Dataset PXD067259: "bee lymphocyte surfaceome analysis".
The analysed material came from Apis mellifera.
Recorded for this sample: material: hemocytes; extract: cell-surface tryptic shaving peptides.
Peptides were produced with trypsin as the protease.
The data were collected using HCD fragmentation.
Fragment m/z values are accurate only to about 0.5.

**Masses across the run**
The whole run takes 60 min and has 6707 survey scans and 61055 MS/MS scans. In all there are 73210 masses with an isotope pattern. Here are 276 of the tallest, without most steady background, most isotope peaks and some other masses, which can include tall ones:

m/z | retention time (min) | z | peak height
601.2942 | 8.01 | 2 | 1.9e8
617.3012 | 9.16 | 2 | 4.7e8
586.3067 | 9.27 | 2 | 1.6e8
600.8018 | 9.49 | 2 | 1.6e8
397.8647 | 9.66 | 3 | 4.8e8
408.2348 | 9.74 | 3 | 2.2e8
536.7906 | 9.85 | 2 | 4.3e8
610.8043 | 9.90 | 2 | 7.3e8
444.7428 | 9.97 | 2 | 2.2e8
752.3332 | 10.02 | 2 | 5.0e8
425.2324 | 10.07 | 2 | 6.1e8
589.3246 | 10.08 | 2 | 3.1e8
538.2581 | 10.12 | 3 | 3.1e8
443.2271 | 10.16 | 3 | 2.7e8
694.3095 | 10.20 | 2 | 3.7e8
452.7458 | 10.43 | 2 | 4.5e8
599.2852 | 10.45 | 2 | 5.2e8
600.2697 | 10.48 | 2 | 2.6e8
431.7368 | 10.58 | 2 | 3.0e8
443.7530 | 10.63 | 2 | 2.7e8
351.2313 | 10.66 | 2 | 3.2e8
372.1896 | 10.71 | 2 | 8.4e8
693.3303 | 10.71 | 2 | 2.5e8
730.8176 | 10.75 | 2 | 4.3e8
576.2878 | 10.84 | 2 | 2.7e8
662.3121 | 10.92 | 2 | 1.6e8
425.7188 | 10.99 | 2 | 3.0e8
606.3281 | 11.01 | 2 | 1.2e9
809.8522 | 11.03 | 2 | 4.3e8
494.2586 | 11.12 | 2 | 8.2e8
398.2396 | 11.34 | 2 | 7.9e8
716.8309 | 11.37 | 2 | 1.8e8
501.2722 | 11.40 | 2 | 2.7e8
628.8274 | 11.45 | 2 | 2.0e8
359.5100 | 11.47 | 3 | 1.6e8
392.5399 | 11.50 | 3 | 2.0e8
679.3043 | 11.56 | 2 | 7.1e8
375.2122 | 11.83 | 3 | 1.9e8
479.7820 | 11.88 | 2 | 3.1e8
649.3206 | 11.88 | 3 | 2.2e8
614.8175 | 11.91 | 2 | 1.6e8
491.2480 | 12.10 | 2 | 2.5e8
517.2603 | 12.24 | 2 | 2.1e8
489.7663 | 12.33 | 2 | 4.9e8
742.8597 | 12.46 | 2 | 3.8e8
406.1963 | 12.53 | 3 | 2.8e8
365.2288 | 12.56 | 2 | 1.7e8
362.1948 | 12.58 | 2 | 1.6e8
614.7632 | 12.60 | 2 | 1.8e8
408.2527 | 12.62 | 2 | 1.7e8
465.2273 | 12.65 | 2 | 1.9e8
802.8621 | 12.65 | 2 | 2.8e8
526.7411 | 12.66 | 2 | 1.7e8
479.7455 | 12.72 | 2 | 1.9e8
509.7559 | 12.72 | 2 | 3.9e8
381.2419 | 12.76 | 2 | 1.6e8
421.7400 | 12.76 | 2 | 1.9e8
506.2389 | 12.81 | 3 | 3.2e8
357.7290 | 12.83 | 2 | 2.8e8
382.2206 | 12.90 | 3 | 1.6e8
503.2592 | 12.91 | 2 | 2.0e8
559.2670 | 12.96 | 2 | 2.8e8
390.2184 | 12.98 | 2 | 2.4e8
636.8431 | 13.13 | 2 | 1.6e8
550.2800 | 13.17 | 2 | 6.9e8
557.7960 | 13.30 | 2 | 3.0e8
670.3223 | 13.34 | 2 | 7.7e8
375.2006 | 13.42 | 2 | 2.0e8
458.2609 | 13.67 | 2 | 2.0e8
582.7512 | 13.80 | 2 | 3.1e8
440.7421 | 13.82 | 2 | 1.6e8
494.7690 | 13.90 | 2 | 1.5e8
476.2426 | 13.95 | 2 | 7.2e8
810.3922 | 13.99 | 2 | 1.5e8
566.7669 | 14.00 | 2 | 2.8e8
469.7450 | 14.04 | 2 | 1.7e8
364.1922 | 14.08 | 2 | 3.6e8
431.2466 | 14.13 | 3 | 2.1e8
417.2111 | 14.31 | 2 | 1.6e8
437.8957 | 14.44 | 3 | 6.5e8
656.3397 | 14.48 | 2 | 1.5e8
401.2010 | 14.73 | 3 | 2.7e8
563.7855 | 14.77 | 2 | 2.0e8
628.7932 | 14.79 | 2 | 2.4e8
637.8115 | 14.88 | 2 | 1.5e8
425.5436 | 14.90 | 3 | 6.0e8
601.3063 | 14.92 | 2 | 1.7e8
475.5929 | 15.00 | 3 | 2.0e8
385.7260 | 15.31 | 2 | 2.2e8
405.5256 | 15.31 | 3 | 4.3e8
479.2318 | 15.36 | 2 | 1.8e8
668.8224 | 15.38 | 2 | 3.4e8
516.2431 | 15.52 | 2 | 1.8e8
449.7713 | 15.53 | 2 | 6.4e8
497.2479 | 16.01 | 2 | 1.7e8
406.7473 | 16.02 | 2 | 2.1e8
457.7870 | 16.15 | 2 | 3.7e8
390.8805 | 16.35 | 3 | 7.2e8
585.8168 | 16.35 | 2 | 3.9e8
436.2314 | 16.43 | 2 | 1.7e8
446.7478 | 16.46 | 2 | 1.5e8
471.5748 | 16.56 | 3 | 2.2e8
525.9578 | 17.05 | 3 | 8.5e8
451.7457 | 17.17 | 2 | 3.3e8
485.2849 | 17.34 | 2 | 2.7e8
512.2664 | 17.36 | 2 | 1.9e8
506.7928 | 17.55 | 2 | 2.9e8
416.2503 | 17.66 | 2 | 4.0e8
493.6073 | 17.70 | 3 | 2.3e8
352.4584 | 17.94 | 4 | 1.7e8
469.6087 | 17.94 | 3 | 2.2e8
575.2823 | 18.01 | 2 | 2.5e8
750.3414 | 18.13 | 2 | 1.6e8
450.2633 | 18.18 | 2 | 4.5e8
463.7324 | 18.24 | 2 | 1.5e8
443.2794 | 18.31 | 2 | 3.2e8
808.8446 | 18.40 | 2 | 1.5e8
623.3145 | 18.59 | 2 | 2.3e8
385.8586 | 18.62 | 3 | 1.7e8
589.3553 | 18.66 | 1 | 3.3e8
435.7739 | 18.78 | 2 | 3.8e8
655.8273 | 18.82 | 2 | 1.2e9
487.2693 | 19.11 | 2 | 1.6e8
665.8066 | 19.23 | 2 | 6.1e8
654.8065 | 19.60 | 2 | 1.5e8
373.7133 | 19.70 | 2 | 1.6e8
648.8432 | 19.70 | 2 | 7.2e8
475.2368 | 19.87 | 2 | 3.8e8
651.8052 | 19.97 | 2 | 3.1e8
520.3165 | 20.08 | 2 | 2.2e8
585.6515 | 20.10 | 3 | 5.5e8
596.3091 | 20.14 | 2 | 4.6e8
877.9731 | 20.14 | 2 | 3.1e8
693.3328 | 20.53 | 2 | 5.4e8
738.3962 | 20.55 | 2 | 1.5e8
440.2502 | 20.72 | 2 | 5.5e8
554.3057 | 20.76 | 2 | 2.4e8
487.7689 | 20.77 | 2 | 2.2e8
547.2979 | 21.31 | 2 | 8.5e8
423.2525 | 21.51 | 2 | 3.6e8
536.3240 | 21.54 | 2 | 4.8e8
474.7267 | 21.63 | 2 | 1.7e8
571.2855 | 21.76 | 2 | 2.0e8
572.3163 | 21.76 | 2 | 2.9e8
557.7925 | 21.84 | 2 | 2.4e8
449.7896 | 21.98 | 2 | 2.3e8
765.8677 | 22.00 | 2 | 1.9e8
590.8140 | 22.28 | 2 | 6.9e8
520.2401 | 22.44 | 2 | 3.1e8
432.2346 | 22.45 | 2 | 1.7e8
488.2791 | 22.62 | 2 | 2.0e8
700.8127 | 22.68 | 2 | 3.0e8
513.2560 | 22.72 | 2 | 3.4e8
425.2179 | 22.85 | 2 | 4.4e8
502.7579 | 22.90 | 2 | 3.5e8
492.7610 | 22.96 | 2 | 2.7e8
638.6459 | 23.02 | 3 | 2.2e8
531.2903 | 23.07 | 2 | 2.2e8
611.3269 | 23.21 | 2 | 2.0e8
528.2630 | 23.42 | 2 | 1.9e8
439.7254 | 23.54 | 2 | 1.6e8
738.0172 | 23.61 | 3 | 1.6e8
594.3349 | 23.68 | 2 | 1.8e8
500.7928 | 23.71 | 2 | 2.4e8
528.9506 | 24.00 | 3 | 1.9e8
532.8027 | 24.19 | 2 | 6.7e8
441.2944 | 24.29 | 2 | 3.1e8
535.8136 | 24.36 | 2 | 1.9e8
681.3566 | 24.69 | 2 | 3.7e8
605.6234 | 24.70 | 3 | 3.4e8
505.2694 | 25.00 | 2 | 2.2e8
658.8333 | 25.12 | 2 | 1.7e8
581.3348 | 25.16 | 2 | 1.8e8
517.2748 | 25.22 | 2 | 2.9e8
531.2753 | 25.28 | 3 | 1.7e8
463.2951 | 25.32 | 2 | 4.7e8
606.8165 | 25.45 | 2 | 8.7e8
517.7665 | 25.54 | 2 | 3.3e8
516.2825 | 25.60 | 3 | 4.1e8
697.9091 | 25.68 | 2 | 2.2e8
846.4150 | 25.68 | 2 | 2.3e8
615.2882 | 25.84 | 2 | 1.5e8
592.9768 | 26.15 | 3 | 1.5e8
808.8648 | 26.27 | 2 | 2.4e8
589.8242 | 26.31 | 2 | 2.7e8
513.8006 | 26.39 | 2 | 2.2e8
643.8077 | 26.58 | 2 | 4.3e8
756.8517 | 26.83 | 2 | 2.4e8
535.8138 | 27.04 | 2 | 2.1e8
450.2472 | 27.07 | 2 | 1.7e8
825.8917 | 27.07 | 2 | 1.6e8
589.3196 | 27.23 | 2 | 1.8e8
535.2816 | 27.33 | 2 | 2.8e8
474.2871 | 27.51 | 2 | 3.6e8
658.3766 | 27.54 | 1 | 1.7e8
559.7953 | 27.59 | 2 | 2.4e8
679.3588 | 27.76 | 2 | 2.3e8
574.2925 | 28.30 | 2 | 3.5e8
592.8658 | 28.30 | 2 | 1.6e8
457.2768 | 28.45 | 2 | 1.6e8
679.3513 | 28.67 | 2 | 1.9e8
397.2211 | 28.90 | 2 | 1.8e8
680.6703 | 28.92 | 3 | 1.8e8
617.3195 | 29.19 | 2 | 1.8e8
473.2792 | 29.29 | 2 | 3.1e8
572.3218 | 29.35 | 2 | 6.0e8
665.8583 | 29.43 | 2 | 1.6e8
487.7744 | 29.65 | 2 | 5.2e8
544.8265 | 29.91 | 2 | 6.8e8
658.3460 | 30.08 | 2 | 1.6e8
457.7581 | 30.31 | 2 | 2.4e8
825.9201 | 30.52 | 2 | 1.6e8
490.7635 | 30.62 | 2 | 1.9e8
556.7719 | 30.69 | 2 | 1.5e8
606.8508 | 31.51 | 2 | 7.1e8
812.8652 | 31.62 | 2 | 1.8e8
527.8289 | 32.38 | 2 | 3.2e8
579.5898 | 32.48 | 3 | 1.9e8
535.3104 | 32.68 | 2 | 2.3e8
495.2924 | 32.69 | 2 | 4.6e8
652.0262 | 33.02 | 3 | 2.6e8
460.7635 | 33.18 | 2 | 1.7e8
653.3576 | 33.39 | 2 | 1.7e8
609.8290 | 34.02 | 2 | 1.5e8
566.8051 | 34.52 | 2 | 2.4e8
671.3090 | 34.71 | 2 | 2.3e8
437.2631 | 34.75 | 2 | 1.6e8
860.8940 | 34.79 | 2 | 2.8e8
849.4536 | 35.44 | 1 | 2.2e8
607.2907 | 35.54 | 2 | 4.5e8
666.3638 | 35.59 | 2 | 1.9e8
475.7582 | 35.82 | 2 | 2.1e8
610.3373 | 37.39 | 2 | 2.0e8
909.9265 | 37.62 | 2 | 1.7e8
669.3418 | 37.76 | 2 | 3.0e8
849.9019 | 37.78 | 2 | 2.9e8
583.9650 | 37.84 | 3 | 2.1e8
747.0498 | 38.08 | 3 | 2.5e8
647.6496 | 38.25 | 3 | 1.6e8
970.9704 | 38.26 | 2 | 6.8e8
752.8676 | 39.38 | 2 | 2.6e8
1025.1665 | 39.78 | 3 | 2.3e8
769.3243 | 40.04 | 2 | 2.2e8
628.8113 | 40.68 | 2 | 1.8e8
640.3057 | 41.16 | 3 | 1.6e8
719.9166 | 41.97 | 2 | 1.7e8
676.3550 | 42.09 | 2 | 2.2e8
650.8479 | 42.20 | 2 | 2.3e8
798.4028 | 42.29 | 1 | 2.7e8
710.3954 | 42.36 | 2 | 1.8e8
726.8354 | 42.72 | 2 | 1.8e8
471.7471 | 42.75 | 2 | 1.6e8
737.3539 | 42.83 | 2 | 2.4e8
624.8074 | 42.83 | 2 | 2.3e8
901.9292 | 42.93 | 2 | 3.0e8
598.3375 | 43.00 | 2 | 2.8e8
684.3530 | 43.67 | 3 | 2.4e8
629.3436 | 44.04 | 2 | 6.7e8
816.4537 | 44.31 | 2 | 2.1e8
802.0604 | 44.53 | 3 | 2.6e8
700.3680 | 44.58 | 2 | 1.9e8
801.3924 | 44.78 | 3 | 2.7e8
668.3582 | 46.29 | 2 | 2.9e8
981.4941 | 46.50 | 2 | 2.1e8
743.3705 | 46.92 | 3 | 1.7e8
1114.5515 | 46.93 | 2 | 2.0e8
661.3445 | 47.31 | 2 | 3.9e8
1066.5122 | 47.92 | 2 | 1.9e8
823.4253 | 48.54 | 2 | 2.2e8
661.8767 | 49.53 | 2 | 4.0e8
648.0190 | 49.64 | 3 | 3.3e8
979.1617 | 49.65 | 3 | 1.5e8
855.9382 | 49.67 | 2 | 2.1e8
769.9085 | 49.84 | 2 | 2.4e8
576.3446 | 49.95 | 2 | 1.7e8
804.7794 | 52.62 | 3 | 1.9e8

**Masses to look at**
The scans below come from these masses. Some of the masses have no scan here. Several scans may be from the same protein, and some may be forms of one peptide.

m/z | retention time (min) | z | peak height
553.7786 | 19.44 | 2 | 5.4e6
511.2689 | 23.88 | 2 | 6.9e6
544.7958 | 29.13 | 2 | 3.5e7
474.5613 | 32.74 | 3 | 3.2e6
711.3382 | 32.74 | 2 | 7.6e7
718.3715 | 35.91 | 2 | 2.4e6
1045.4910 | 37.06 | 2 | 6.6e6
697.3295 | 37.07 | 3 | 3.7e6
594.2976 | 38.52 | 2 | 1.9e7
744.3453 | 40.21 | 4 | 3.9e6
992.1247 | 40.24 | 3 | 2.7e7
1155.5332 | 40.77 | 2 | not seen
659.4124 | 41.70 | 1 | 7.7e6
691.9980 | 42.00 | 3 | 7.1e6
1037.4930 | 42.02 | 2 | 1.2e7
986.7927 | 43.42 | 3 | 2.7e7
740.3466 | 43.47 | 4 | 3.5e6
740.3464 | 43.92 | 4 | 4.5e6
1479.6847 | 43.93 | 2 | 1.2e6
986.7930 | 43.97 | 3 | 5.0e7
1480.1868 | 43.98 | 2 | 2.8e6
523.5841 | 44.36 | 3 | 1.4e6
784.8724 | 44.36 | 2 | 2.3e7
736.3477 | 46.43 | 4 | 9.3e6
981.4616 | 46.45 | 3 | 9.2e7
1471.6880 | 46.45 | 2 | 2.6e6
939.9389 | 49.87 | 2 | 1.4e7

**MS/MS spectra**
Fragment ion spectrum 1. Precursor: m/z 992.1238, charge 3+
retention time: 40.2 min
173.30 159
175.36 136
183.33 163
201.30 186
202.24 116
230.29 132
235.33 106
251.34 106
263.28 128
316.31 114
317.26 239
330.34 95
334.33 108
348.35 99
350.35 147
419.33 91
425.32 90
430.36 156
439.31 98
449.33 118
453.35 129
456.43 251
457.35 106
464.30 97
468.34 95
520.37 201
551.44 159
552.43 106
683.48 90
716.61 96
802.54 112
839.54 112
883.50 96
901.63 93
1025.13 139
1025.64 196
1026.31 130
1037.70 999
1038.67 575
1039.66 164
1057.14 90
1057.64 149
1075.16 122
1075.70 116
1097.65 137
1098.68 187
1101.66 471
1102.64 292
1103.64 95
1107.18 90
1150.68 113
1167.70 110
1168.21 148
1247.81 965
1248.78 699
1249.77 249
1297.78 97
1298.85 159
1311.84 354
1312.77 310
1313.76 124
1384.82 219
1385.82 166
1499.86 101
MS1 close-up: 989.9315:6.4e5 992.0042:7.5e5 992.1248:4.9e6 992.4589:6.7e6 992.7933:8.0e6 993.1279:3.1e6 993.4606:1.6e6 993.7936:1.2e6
What it could be:
#1 LSNDM[+15.9949]GEVSYVSLDHPIPTGYYPTM[+15.9949]R (prob. 90%)
Peak annotations:
y9	1101.66
y11	1311.84
y11 isotope	1312.77
y9 isotope	1102.64
y4	520.37
b2	201.30
b2-H2O	183.33
y9(2+)	551.44
b12	1298.85
a2	173.30
b4	430.36
y19-H2O(2+)	1097.65
y1	175.36
y18(2+)	1057.14
y5	683.48

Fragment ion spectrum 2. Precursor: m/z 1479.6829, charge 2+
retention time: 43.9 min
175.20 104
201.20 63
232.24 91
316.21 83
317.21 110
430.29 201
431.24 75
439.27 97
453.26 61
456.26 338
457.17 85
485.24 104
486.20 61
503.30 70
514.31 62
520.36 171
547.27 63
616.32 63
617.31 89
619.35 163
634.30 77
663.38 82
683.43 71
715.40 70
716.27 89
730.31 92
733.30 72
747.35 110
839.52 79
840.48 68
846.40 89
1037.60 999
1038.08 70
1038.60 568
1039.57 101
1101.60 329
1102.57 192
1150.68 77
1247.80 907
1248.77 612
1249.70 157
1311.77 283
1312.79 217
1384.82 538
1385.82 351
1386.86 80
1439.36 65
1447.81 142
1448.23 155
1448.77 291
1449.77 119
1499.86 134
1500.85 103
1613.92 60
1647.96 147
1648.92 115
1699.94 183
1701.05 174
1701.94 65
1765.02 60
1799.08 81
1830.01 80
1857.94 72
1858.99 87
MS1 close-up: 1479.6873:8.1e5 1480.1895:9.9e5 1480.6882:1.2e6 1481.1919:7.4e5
Compared with scan 1, this peptide measures about 16.00 Da lighter. Shared peaks include scan 1's b2, b4, y1, y4, y5, y9 and y11.
What it could be:
#1 LSNDMGEVSYVSLDHPIPTGYYPTM[+15.9949]R (prob. 90%)
Peak annotations:
y9	1101.60
y12	1448.77
y11	1311.77
y11 isotope	1312.79
b4	430.29
y9 isotope	1102.57
y4	520.36
b15	1647.96
y12 isotope	1449.77
b15 isotope	1648.92
b7	747.35
y1	175.20
b7-NH3	730.31
y6 or b8	846.40
b17 isotope	1858.99
a17	1830.01
b4 isotope	431.24
b17	1857.94
y5	683.43
y4-NH3	503.30
b2	201.20

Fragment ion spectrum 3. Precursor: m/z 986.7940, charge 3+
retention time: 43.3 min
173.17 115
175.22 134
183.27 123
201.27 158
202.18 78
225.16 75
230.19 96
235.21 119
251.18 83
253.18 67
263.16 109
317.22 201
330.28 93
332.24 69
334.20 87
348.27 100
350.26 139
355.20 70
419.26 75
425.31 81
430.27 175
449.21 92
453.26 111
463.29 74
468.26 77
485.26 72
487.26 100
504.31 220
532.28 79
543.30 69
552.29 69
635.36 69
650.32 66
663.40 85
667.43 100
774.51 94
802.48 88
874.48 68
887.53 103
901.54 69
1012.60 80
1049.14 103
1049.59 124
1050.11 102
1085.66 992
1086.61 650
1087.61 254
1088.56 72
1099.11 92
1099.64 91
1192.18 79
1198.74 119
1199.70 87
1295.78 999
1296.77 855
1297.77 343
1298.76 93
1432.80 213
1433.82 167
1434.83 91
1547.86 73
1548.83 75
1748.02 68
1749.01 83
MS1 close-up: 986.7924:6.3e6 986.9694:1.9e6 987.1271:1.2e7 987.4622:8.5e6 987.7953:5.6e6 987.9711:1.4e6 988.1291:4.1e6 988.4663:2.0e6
Same neutral mass as scan 2, at another charge. A modification may sit on another residue here, which would move the fragments between the two sites. Recurring here: that scan's b2, b4 and y1.
What it could be:
#1 LSNDM[+15.9949]GEVSYVSLDHPIPTGYYPTMR (prob. 99%)
Peak annotations:
y11	1295.78
y9	1085.66
y11 isotope	1296.77
y9 isotope	1086.61
y4	504.31
y12	1432.80
b4	430.27
y12 isotope	1433.82
b2	201.27
y1	175.22
b2-H2O	183.27
y10	1198.74
a2	173.17
y18(2+)	1049.14
y7	887.53
y5	667.43
y4-NH3	487.26
y13(2+)	774.51
y5(2+)	334.20
y10 isotope	1199.70
y15 isotope	1749.01
y13 isotope	1548.83
y13	1547.86
y9(2+)	543.30
y15(2+)	874.48
y15	1748.02
y5-NH3	650.32

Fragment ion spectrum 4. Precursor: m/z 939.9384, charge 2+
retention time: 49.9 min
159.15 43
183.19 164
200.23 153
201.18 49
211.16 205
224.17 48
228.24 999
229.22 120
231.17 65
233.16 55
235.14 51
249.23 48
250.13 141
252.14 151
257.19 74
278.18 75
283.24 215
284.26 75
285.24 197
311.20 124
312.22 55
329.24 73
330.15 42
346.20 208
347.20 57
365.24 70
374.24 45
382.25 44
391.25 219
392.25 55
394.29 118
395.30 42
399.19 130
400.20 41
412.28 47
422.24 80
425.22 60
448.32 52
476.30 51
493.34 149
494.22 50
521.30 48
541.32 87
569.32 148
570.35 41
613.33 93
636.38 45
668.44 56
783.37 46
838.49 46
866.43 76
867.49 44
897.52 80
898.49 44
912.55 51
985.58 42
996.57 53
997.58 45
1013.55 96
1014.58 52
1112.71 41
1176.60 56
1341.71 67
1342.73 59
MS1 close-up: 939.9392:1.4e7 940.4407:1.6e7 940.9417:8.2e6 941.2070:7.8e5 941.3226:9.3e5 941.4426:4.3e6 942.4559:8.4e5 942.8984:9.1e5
What it could be:
#1 LNYFTEDVGLNHFYF (prob. 99%)
Peak annotations:
b2	228.24
b3	391.25
b2-NH3	211.16
a2	200.23
y2-H2O	311.20
y4	613.33
y7	897.52
b7-NH3	866.43
y2	329.24
y11	1341.71
y11 isotope	1342.73
b3 isotope	392.25
y8	996.57
y3	476.30
b4-NH3	521.30
b3-NH3	374.24
b7-NH3 isotope	867.49
y7 isotope	898.49

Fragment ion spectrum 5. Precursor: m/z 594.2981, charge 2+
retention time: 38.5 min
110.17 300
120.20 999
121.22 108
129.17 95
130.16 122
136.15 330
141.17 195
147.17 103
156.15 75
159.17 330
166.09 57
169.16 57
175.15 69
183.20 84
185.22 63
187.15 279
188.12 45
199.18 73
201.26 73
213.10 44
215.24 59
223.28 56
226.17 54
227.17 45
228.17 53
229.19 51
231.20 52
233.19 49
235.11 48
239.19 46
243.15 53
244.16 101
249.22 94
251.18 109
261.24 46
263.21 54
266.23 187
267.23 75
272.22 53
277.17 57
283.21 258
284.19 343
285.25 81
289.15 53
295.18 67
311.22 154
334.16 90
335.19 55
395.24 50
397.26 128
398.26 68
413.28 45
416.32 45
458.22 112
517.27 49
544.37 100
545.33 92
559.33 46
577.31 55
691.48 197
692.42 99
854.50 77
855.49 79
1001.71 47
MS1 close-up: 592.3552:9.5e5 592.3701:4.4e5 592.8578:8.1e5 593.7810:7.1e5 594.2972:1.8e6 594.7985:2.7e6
What it could be:
#1 GEFYFFLHK (prob. 99%)
Peak annotations:
imm(F)	120.20
y2	284.19
imm(Y)	136.15
a2	159.17
imm(H)	110.17
b2	187.15
y5	691.48
y2-H2O	266.23
y3	397.26
y1-NH3	130.16
y1	147.17
y4	544.37
y5 isotope	692.42
y1-H2O	129.17
b3	334.16
y6	854.50
b2-H2O	169.16
y7	1001.71

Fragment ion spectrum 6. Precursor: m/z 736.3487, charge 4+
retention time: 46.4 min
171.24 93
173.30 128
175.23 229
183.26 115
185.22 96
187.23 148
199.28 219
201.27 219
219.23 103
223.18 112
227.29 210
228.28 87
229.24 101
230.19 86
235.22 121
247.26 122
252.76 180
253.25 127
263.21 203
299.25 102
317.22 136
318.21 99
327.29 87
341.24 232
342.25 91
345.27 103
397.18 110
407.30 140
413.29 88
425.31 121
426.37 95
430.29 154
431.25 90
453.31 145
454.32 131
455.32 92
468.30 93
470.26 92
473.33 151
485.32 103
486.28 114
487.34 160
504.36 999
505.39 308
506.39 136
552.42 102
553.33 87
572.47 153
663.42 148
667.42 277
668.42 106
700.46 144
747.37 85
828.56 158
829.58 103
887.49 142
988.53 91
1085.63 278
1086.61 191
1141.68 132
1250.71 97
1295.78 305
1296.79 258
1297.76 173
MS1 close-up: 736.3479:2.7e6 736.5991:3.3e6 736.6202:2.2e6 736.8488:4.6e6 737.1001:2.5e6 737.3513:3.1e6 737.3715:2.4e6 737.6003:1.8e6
Compared with scan 2, the neutral mass is about 15.99 Da lighter. Shared peaks include scan 2's b2, b4, b7 and y1. Shifted by that mass: that scan's y4 to 504.36, y5 to 667.42, y9 to 1085.63, y11 to 1295.78.
What it could be:
#1 LSNDMGEVSYVSLDHPIPTGYYPTMR (prob. 90%)
Peak annotations:
y4	504.36
y4 isotope	505.39
y11	1295.78
y9	1085.63
y5	667.42
y11 isotope	1296.79
y1	175.23
b2	201.27
y9 isotope	1086.61
y4(2+)	252.76
y4-NH3	487.34
b4	430.29
y7	887.49
y3	407.30
a2	173.30
y5 isotope	668.42
y8	988.53
b4-NH3	413.29
b7	747.37

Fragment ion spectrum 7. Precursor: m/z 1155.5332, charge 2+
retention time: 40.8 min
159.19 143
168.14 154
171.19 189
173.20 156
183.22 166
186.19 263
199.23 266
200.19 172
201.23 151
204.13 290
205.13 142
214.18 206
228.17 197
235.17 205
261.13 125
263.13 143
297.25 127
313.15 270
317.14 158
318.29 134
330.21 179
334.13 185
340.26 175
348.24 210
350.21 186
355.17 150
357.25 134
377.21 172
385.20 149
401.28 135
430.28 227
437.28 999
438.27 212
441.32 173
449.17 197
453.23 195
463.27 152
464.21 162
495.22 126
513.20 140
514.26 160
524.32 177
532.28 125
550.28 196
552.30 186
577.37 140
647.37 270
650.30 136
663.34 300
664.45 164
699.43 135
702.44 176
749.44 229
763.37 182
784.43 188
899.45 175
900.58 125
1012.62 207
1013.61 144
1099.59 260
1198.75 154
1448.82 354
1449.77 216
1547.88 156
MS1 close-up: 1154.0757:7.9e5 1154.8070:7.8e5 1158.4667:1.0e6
Against scan 3, this peptide measures about 648.31 Da lighter. The peaks in common include that scan's b2 and b4. Shifted by that mass: that scan's y9 to 437.28 (y4 here), y10 to 550.28 (y5 here), y11 to 647.37 (y6 here), y12 to 784.43 (y7 here), y13 to 899.45 (y8 here).
What it could be:
#1 LSNDM[+15.9949]GEVSYVSLDHPIPTGY (prob. 99%)
Peak annotations:
y4	437.28
y13	1448.82
y6	647.37
y10	1099.59
b4	430.28
y13 isotope	1449.77
y4 isotope	438.27
y9	1012.62
y5	550.28
y7	784.43
b7	763.37
y3	340.26
y8	899.45
b2-H2O	183.22
a2	173.20
y14	1547.88
y11	1198.75
b2	201.23
y9 isotope	1013.61
b5	577.37
b3-H2O	297.25
y8 isotope	900.58

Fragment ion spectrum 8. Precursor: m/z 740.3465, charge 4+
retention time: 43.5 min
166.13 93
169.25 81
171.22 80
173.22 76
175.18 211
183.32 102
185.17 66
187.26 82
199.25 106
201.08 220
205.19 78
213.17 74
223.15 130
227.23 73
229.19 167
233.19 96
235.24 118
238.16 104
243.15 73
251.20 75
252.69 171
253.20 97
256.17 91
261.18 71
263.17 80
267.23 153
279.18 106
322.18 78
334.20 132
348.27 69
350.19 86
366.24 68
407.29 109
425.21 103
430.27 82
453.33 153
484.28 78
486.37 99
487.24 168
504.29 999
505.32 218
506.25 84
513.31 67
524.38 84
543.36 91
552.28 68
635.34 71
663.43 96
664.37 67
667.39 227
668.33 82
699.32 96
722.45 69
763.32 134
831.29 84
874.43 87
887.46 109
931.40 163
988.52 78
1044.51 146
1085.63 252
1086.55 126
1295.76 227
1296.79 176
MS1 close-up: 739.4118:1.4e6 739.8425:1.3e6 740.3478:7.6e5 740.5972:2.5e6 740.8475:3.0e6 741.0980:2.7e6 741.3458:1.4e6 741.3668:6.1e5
The same neutral mass as scan 3, in a different charge state and at about the same time. The peaks in common include scan 3's y4, y5, y5(2+), y7, y9, y9(2+), y11 and y15(2+).
What it could be:
#1 LSNDM[+15.9949]GEVSYVSLDHPIPTGYYPTMR (prob. 99%)
Peak annotations:
y4	504.29
y9	1085.63
y11	1295.76
y5	667.39
b2	201.08
y4 isotope	505.32
y1	175.18
y11 isotope	1296.79
y4(2+)	252.69
y4-NH3	487.24
b9-H2O	931.40
b7	763.32
y5(2+)	334.20
y9 isotope	1086.55
y3	407.29
y7	887.46
y9(2+)	543.36
y15(2+)	874.43
y14(2+)	831.29
b4	430.27
y5 isotope	668.33
y8	988.52
a2	173.22

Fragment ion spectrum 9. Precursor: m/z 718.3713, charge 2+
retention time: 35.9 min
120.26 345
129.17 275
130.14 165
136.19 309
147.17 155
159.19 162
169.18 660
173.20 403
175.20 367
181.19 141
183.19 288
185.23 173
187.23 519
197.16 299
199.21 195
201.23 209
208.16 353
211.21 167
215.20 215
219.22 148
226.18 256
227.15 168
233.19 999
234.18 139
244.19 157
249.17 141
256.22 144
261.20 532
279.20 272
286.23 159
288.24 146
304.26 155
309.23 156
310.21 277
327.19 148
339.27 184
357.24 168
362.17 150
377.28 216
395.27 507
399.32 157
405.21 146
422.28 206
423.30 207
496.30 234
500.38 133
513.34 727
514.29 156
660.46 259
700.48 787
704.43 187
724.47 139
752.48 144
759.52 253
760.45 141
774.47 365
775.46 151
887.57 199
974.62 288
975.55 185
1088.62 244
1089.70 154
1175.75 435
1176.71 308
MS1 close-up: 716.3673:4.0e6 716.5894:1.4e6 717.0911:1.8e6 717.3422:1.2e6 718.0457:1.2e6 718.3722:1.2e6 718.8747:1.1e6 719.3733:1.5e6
What it could be:
#1 M[+15.9949]LSNSLNFPQIR (prob. 99%)
Peak annotations:
a2	233.19
y4	513.34
b2	261.20
y10	1175.75
y1	175.20
y6	774.47
y10 isotope	1176.71
y8	974.62
y5	660.46
y9	1088.62
y7	887.57
y8 isotope	975.55
y3-NH3	399.32
y4 isotope	514.29
y9 isotope	1089.70
y6 isotope	775.46
y2	288.24

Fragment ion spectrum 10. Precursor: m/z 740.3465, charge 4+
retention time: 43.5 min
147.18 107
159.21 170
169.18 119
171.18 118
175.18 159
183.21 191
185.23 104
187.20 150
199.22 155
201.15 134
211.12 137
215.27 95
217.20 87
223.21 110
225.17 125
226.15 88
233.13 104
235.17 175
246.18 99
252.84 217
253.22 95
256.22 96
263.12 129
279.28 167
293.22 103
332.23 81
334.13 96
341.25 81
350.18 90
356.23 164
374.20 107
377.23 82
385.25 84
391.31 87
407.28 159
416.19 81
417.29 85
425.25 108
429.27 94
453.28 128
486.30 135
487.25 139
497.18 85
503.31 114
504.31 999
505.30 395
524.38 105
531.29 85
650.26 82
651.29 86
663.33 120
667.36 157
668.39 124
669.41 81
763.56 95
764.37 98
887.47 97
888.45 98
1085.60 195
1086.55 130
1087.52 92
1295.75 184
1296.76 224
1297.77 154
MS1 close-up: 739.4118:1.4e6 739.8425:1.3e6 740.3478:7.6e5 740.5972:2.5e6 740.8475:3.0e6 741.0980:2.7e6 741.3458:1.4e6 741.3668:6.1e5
The same precursor as scan 8 and at about the same time. Recurring here: that scan's y1, y3, y4, y4(2+), y5, y7, y9 and y11.
What it could be:
#1 LSNDM[+15.9949]GEVSYVSLDHPIPTGYYPTMR (prob. 90%)
Peak annotations:
y4	504.31
y4 isotope	505.30
y4(2+)	252.84
y9	1085.60
y11	1295.75
y1	175.18
y3	407.28
y5	667.36
y4-NH3	487.25
y4-H2O	486.30
b2	201.15
y9 isotope	1086.55
y7	887.47

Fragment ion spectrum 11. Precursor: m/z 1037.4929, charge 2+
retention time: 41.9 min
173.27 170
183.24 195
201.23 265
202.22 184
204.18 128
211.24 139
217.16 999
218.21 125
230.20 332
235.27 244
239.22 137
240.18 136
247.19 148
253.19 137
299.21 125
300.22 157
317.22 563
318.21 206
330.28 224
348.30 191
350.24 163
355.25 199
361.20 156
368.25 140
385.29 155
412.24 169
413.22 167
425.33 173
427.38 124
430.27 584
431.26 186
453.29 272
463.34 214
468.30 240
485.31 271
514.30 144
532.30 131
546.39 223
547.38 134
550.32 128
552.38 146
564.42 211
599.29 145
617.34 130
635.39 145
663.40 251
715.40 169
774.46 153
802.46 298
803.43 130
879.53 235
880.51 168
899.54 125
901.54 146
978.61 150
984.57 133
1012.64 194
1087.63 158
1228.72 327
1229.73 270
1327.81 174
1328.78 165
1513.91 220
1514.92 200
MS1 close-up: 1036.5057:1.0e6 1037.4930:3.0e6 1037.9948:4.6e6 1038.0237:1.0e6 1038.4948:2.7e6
Against scan 6, the neutral mass is about 868.39 Da lighter. Shared peaks include scan 6's b2 and b4. Shifted by that mass: that scan's y9 to 217.16 (y2 here), y11 to 427.38 (y4 here).
What it could be:
#1 LSNDMGEVSYVSLDHPIPT (prob. 99%)
Peak annotations:
y2	217.16
b4	430.27
y11	1228.72
y11 isotope	1229.73
b2	201.23
y8	879.53
y3	330.28
y5-H2O	546.39
y14	1513.91
y5	564.42
y14 isotope	1514.92
b2-H2O	183.24
b4 isotope	431.26
y12	1327.81
a2	173.27
b4-H2O	412.24
y12 isotope	1328.78
y7-H2O	774.46
y9	978.61
y4	427.38

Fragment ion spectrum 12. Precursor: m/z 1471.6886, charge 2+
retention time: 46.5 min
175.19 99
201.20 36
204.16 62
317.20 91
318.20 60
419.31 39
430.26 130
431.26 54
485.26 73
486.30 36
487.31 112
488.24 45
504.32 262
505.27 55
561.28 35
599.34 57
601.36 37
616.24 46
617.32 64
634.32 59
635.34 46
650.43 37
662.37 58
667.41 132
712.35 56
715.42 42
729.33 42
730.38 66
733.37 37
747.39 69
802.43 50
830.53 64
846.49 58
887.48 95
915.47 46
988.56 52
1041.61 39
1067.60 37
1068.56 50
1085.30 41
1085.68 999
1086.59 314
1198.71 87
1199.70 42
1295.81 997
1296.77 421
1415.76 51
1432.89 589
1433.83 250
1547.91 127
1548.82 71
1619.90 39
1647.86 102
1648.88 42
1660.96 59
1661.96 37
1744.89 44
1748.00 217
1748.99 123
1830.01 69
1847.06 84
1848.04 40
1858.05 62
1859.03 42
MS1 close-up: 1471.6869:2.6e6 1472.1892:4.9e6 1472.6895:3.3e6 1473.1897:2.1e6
Same neutral mass as scan 6, in a different charge state and at about the same time. Shared peaks include that scan's b7, y1, y4, y5, y7, y8, y9 and y11.
What it could be:
#1 LSNDMGEVSYVSLDHPIPTGYYPTMR (prob. 99%)
Peak annotations:
y9	1085.68
y11	1295.81
y12	1432.89
y11 isotope	1296.77
y9 isotope	1086.59
y4	504.32
y12 isotope	1433.83
y15	1748.00
y5	667.41
b4	430.26
y13	1547.91
y15 isotope	1748.99
y4-NH3	487.31
b15	1647.86
y1	175.19
y7	887.48
y10	1198.71
y16	1847.06
y13 isotope	1548.82
b7	747.39
b7-NH3	730.38
y6	830.53
b17	1858.05
y14	1660.96
b8	846.49
y4 isotope	505.27
y8	988.56
y12-NH3	1415.76
b9-H2O	915.47
y4-NH3 isotope	488.24
b16	1744.89
b15 isotope	1648.88
b7-H2O	729.33
y10 isotope	1199.70
b17 isotope	1859.03
y16 isotope	1848.04
a15	1619.90
y5-NH3	650.43
b6-NH3	601.36
y14 isotope	1661.96
y9-H2O	1067.60
b2	201.20
b5	561.28

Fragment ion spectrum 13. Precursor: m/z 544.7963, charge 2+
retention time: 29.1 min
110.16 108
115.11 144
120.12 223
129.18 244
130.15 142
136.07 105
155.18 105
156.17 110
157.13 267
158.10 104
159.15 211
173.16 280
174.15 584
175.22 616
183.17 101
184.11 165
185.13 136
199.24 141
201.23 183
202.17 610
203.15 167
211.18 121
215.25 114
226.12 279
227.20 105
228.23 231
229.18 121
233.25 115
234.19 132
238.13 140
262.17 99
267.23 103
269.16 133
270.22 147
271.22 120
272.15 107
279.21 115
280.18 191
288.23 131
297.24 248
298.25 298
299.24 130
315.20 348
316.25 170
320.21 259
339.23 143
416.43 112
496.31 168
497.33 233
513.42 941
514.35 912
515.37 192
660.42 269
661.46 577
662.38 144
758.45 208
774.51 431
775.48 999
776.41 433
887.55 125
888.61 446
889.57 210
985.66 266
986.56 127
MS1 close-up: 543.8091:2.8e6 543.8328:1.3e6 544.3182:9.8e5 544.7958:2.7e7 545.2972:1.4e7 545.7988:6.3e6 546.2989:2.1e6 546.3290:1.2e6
Compared with scan 9, this peptide measures about 347.15 Da lighter. Shared peaks include that scan's y1, y2, y4, y5, y6 and y7.
What it could be:
#1 NSLNFPQIR (prob. 99%)
Peak annotations:
y4	513.42
y1	175.22
b2	202.17
a2	174.15
y6	774.51
b3	315.20
b3-NH3	298.25
y5	660.42
b3-H2O	297.24
imm(F)	120.12
y4-NH3	496.31
b2-H2O	184.11
y2-H2O	270.22
y2	288.23
y7	887.55
y3	416.43

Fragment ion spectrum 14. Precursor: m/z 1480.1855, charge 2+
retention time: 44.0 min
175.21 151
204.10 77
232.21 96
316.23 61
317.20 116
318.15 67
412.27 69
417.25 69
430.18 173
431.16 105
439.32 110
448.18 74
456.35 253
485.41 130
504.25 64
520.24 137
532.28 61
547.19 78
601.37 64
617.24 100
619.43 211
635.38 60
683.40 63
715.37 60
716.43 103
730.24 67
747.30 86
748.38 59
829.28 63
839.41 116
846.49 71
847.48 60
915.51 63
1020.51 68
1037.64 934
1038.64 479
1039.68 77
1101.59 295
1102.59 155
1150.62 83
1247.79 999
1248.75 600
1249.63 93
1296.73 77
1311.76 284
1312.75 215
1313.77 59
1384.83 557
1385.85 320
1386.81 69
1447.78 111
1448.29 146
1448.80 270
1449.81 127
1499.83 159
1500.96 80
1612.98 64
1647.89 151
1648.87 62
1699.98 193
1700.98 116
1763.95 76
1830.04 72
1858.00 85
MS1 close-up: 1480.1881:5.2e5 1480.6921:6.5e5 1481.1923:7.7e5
What it could be:
#1 LSNDMGEVSYVSLDHPIPTGYYPTM[+15.9949]R picked at isotope +1 (prob. 85%)
Peak annotations:
y9	1101.59
y11	1311.76
y12	1448.80
y11 isotope	1312.75
b4	430.18
y9 isotope	1102.59
y1	175.21
b15	1647.89
y4	520.24
y12 isotope	1449.81
b7	747.30
b17	1858.00
y15	1763.95
a17	1830.04
b4-H2O	412.27
b7-NH3	730.24
b6-NH3	601.37
b9-H2O	915.51
y5	683.40
b15 isotope	1648.87

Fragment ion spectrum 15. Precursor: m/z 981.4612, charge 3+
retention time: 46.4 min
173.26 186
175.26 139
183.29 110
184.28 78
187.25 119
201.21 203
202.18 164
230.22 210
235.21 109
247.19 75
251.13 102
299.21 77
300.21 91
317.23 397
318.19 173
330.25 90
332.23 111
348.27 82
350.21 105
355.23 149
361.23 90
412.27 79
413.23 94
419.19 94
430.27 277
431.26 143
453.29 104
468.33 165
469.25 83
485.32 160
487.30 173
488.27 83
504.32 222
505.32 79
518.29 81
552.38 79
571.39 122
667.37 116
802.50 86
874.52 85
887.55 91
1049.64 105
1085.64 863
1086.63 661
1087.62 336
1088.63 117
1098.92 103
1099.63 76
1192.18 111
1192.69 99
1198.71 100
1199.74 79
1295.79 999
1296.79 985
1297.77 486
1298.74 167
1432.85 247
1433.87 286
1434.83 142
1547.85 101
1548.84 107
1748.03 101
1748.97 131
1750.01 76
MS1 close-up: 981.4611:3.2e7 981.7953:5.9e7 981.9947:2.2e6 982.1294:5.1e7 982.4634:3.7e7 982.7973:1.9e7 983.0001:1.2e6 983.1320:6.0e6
The same neutral mass as scan 12, in a different charge state and at about the same time. Recurring here: that scan's y5, y7, y9, y10, y11, y12, y13 and y15.
What it could be:
#1 LSNDMGEVSYVSLDHPIPTGYYPTMR (prob. 99%)
Peak annotations:
y11	1295.79
y11 isotope	1296.79
y9	1085.64
y9 isotope	1086.63
b4	430.27
y12	1432.85
y4	504.32
b2	201.21
a2	173.26
y4-NH3	487.30
y1	175.26
y15 isotope	1748.97
y5	667.37
b2-H2O	183.29
y13 isotope	1548.84
y19(2+)	1098.92
y15	1748.03
y13	1547.85
y10	1198.71
b4-NH3	413.23
y7	887.55
y15(2+)	874.52
y4 isotope	505.32
y10 isotope	1199.74
b4-H2O	412.27

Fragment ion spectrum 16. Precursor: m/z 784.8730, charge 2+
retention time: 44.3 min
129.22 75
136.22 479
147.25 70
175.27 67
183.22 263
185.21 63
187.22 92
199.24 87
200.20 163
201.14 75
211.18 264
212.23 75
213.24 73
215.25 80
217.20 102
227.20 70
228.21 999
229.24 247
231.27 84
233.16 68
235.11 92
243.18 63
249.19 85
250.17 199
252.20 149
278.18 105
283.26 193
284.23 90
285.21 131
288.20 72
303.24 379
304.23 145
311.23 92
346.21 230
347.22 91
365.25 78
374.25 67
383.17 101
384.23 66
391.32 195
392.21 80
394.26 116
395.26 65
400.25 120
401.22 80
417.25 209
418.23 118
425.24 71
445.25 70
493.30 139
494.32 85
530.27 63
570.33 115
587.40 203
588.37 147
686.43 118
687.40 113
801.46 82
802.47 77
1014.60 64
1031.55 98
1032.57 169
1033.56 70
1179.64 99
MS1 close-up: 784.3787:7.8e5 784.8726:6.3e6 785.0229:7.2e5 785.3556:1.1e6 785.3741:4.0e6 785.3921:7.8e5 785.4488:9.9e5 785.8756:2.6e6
Against scan 4, the neutral mass is about 310.13 Da lighter. The peaks in common include that scan's b2 and b3. Shifted by that mass: that scan's y4 to 303.24 (y2 here), y7 to 587.40 (y5 here), y8 to 686.43 (y6 here), y11 to 1031.55 (y9 here).
What it could be:
#1 LNYFTEDVGLNHF (prob. 99%)
Peak annotations:
b2	228.21
imm(Y)	136.22
y2	303.24
b2-NH3	211.18
y3	417.25
y5	587.40
b3	391.32
a2	200.20
y2-H2O	285.21
y3-NH3	400.25
y6	686.43
y5-NH3	570.33
y9	1031.55
y7	801.46
b3-NH3	374.25
y9-NH3	1014.60
y4	530.27

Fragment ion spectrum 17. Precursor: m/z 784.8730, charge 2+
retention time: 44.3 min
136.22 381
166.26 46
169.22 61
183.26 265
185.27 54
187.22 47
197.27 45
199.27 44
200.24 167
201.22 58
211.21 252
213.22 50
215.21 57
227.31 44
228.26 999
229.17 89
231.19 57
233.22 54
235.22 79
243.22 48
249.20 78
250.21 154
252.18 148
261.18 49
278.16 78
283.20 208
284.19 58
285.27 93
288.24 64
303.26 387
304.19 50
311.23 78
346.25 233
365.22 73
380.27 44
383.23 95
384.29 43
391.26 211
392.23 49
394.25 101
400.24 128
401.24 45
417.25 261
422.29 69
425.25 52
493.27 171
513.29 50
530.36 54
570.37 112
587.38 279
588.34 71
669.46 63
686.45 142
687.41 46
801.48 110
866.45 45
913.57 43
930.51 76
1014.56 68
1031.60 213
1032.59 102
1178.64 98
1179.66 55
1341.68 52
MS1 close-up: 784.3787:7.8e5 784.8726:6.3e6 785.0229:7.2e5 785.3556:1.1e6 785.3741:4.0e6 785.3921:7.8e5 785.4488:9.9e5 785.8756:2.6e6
The same precursor as scan 16 and at about the same time. The peaks in common include scan 16's b3, y2, y3, y4, y5, y6, y7 and y9.
What it could be:
#1 LNYFTEDVGLNHF (prob. 99%)
Peak annotations:
b2	228.26
y2	303.26
imm(Y)	136.22
y5	587.38
y3	417.25
b2-NH3	211.21
y9	1031.60
b3	391.26
a2	200.24
y6	686.45
y3-NH3	400.24
y5-NH3	570.37
y7	801.48
y9 isotope	1032.59
y10	1178.64
y2-H2O	285.27
y8	930.51
y5 isotope	588.34
y9-NH3	1014.56
y6-NH3	669.46
y10 isotope	1179.66
y4	530.36
y11	1341.68
y4-NH3	513.29
b3 isotope	392.23
y6 isotope	687.41
y1	166.26
b7-NH3	866.45
y8-NH3	913.57

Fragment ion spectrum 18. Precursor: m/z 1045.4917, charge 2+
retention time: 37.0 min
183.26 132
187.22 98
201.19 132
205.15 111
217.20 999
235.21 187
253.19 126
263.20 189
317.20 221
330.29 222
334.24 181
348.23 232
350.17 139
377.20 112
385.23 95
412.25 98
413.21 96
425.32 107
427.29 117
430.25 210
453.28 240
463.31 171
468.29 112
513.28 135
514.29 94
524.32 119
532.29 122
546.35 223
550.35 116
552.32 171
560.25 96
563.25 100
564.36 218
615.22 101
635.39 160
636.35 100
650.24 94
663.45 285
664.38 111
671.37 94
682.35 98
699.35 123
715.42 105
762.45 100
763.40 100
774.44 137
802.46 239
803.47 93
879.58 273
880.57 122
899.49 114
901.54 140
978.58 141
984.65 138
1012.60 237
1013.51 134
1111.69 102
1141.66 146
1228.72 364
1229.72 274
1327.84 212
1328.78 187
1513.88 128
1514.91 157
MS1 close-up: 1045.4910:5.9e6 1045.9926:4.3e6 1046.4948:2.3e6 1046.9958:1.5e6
Relative to scan 11, the neutral mass is about 16.00 Da heavier. Shared peaks include scan 11's y3, y4, y5, y8, y9, y11, y12 and y14.
What it could be:
#1 LSNDM[+15.9949]GEVSYVSLDHPIPT (prob. 99%)
Peak annotations:
y2	217.20
y11	1228.72
y11 isotope	1229.72
y8	879.58
y5-H2O	546.35
y3	330.29
y5	564.36
y12	1327.84
b4	430.25
y12 isotope	1328.78
y10	1141.66
y9	978.58
y7-H2O	774.44
b2	201.19
b2-H2O	183.26
y14	1513.88
y8 isotope	880.57
y4	427.29
b7	763.40
b4-H2O	412.25
b5-NH3	560.25

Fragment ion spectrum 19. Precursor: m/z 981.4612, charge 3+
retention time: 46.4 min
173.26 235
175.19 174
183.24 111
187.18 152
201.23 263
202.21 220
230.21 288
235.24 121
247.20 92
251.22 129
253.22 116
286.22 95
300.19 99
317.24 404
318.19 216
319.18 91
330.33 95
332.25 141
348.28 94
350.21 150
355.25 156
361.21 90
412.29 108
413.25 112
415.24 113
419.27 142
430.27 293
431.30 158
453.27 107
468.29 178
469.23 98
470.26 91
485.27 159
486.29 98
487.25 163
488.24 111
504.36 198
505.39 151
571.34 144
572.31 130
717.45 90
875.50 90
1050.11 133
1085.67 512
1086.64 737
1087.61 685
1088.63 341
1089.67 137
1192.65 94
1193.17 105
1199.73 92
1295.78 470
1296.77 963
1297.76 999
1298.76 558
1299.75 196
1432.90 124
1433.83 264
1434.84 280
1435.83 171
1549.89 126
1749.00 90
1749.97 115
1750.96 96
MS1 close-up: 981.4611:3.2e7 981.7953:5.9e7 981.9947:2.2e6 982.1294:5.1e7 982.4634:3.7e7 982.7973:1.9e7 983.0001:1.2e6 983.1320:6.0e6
The same precursor as scan 15 and at about the same time. Recurring here: that scan's b2, b4, y1, y4, y9, y11 and y12.
What it could be:
#1 LSNDMGEVSYVSLDHPIPTGYYPTMR (prob. 90%)
Peak annotations:
y9	1085.67
y11	1295.78
b4	430.27
b2	201.23
a2	173.26
y4	504.36
y1	175.19
y4-NH3	487.25
y12	1432.90
b4-NH3	413.25
b2-H2O	183.24
b4-H2O	412.29

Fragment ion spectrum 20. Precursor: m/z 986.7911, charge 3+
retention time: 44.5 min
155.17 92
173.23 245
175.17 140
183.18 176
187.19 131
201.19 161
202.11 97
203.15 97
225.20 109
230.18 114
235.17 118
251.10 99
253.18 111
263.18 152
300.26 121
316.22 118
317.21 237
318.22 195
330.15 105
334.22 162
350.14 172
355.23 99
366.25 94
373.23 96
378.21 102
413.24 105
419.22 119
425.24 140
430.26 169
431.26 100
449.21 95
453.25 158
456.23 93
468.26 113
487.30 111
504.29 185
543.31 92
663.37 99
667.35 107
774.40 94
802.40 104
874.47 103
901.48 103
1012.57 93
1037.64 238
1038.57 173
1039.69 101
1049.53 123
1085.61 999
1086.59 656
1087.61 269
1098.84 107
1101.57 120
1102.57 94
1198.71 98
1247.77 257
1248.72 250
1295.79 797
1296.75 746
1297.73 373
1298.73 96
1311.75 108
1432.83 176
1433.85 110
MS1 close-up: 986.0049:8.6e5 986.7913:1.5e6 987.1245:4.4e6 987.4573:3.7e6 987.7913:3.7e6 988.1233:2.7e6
The same neutral mass as scan 2, in a different charge state. A modification may sit on another residue here, which would move the fragments between the two sites. The peaks in common include that scan's b2, b4 and y1.
What it could be:
#1 LSNDM[+15.9949]GEVSYVSLDHPIPTGYYPTMR (prob. 99%)
Peak annotations:
y9	1085.61
y11	1295.79
y11 isotope	1296.75
y9 isotope	1086.59
a2	173.23
y4	504.29
y12	1432.83
b2-H2O	183.18
b4	430.26
y5(2+)	334.22
b2	201.19
y1	175.17
y4-NH3	487.30
y12 isotope	1433.85
y19(2+)	1098.84
y5	667.35
b4-NH3	413.24
y15(2+)	874.47
y10	1198.71
y13(2+)	774.40
y9(2+)	543.31

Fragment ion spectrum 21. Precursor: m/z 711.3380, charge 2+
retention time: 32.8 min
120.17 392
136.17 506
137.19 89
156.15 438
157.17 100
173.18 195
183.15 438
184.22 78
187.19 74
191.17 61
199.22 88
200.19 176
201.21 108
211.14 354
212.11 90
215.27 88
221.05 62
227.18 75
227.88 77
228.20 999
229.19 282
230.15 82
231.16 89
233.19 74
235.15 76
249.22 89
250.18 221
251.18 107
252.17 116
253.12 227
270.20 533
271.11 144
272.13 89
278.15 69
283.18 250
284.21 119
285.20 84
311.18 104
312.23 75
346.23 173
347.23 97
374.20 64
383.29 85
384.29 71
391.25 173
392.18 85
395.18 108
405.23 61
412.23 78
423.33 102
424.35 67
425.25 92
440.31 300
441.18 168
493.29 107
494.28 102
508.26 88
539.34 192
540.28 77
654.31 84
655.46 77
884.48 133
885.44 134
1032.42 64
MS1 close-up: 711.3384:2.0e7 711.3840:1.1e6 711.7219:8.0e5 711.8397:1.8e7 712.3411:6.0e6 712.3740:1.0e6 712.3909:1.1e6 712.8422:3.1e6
Compared with scan 16, this peptide measures about 147.07 Da lighter. The peaks in common include scan 16's b2 and b3. Shifted by that mass: scan 16's y2 to 156.15 (y1 here), y3 to 270.20 (y2 here), y4 to 383.29 (y3 here), y5 to 440.31 (y4 here), y6 to 539.34 (y5 here).
What it could be:
#1 LNYFTEDVGLNH (prob. 99%)
Peak annotations:
b2	228.20
y2	270.20
imm(Y)	136.17
y1	156.15
imm(F)	120.17
b2-NH3	211.14
y4	440.31
y2-NH3	253.12
y5	539.34
a2	200.19
b3	391.25
y8	884.48
y2-H2O	252.17
y4-NH3	423.33
y3	383.29
y6	654.31
y5 isotope	540.28
b3-NH3	374.20

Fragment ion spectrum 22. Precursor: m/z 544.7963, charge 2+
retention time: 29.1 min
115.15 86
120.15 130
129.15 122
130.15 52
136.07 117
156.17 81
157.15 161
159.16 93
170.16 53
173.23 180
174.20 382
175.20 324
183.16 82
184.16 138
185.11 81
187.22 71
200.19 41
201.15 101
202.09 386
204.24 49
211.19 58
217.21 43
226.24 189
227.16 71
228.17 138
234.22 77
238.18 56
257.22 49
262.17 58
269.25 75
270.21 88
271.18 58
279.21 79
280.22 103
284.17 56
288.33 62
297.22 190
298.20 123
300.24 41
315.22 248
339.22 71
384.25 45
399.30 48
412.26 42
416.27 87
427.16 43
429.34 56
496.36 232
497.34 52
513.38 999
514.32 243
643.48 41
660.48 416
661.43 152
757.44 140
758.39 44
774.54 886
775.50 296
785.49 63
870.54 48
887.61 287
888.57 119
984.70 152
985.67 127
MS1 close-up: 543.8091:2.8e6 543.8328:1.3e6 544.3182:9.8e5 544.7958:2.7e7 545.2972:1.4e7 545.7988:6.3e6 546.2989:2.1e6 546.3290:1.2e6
Same precursor as scan 13 and at about the same time. The peaks in common include that scan's b3, y1, y2, y3, y4, y5, y6 and y7.
What it could be:
#1 NSLNFPQIR (prob. 99%)
Peak annotations:
y4	513.38
y6	774.54
y5	660.48
b2	202.09
a2	174.20
y1	175.20
y6 isotope	775.50
y7	887.61
b3	315.22
y4 isotope	514.32
y4-NH3	496.36
b3-H2O	297.22
y1-H2O	157.15
y5 isotope	661.43
y6-NH3	757.44
b2-H2O	184.16
imm(F)	120.15
y7 isotope	888.57
y2-H2O	270.21
y3	416.27
y2	288.33
b4	429.34
y4-NH3 isotope	497.34
y4(2+)	257.22
y3-NH3	399.30
y7-NH3	870.54
y6-NH3 isotope	758.39
b4-NH3	412.26
y5-NH3	643.48

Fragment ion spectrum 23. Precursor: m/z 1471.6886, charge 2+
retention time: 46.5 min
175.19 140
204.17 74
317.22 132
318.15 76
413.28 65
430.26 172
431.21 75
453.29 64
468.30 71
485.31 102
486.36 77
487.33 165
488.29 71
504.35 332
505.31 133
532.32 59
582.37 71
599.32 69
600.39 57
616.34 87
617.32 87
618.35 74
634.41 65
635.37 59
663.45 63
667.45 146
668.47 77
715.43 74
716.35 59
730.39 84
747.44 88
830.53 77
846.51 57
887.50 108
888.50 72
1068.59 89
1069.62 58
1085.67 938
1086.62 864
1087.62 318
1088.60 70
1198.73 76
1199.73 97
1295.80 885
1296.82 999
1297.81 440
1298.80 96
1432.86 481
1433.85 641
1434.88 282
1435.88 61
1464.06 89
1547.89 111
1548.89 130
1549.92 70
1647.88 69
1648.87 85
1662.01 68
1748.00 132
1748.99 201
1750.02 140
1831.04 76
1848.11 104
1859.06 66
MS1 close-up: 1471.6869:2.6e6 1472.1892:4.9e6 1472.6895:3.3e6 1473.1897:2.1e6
The same precursor as scan 12 and at about the same time. Recurring here: scan 12's y6, y7, y9, y10, y11, y12, y13 and y15.
What it could be:
#1 LSNDMGEVSYVSLDHPIPTGYYPTMR (prob. 99%)
Peak annotations:
y9	1085.67
y11	1295.80
y12	1432.86
y4	504.35
b4	430.26
y4-NH3	487.33
y5	667.45
y1	175.19
y4 isotope	505.31
y15	1748.00
y13 isotope	1548.89
y13	1547.89
y7	887.50
a10 or y9-NH3	1068.59
b7	747.44
b15 isotope	1648.87
b7-NH3	730.39
y6	830.53
y5 isotope	668.47
y10	1198.73
b6	618.35
y7 isotope	888.50
y4-NH3 isotope	488.29
b15	1647.88
b4-NH3	413.28
b8	846.51

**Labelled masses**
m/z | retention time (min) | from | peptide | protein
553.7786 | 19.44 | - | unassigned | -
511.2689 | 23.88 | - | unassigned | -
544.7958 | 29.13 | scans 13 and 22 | NSLNFPQIR | Hex70b
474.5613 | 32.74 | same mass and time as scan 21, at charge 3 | LNYFTEDVGLNH | Hex70b
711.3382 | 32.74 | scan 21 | LNYFTEDVGLNH | Hex70b
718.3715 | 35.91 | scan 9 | M[+15.9949]LSNSLNFPQIR | Hex70b
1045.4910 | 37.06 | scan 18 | LSNDM[+15.9949]GEVSYVSLDHPIPT | Hex70b
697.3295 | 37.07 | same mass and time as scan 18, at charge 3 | LSNDM[+15.9949]GEVSYVSLDHPIPT | Hex70b
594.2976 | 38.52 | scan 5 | GEFYFFLHK | Hex70b
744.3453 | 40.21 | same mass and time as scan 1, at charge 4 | LSNDM[+15.9949]GEVSYVSLDHPIPTGYYPTM[+15.9949]R | Hex70b
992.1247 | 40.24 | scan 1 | LSNDM[+15.9949]GEVSYVSLDHPIPTGYYPTM[+15.9949]R | Hex70b
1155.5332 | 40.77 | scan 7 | LSNDM[+15.9949]GEVSYVSLDHPIPTGY | Hex70b
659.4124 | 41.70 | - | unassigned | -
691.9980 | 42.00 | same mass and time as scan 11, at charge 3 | LSNDMGEVSYVSLDHPIPT | Hex70b
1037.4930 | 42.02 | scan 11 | LSNDMGEVSYVSLDHPIPT | Hex70b
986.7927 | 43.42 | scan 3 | LSNDM[+15.9949]GEVSYVSLDHPIPTGYYPTMR | Hex70b
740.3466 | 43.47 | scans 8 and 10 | LSNDM[+15.9949]GEVSYVSLDHPIPTGYYPTMR | Hex70b
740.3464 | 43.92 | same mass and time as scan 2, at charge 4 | LSNDMGEVSYVSLDHPIPTGYYPTM[+15.9949]R | Hex70b
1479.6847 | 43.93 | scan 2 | LSNDMGEVSYVSLDHPIPTGYYPTM[+15.9949]R | Hex70b
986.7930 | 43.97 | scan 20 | LSNDM[+15.9949]GEVSYVSLDHPIPTGYYPTMR | Hex70b
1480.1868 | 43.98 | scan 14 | LSNDMGEVSYVSLDHPIPTGYYPTM[+15.9949]R picked at isotope +1 | Hex70b
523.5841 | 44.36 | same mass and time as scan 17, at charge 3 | LNYFTEDVGLNHF | Hex70b
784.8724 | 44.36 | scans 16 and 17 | LNYFTEDVGLNHF | Hex70b
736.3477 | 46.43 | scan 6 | LSNDMGEVSYVSLDHPIPTGYYPTMR | Hex70b
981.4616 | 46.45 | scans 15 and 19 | LSNDMGEVSYVSLDHPIPTGYYPTMR | Hex70b
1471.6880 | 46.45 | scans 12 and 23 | LSNDMGEVSYVSLDHPIPTGYYPTMR | Hex70b
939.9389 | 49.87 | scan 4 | LNYFTEDVGLNHFYF | Hex70b

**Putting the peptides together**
- Scans 1, 2, 3, 4, 5, 6, 7, 8, 9, 10, 11, 12, 13, 14, 15, 16, 17, 18, 19, 20, 21, 22 and 23: 9 peptides of Hexamerin 70b (Hex70b, Q6J4Q1). These scans cover residues 219-233, 243-263 and 274-299 of its 683 residues.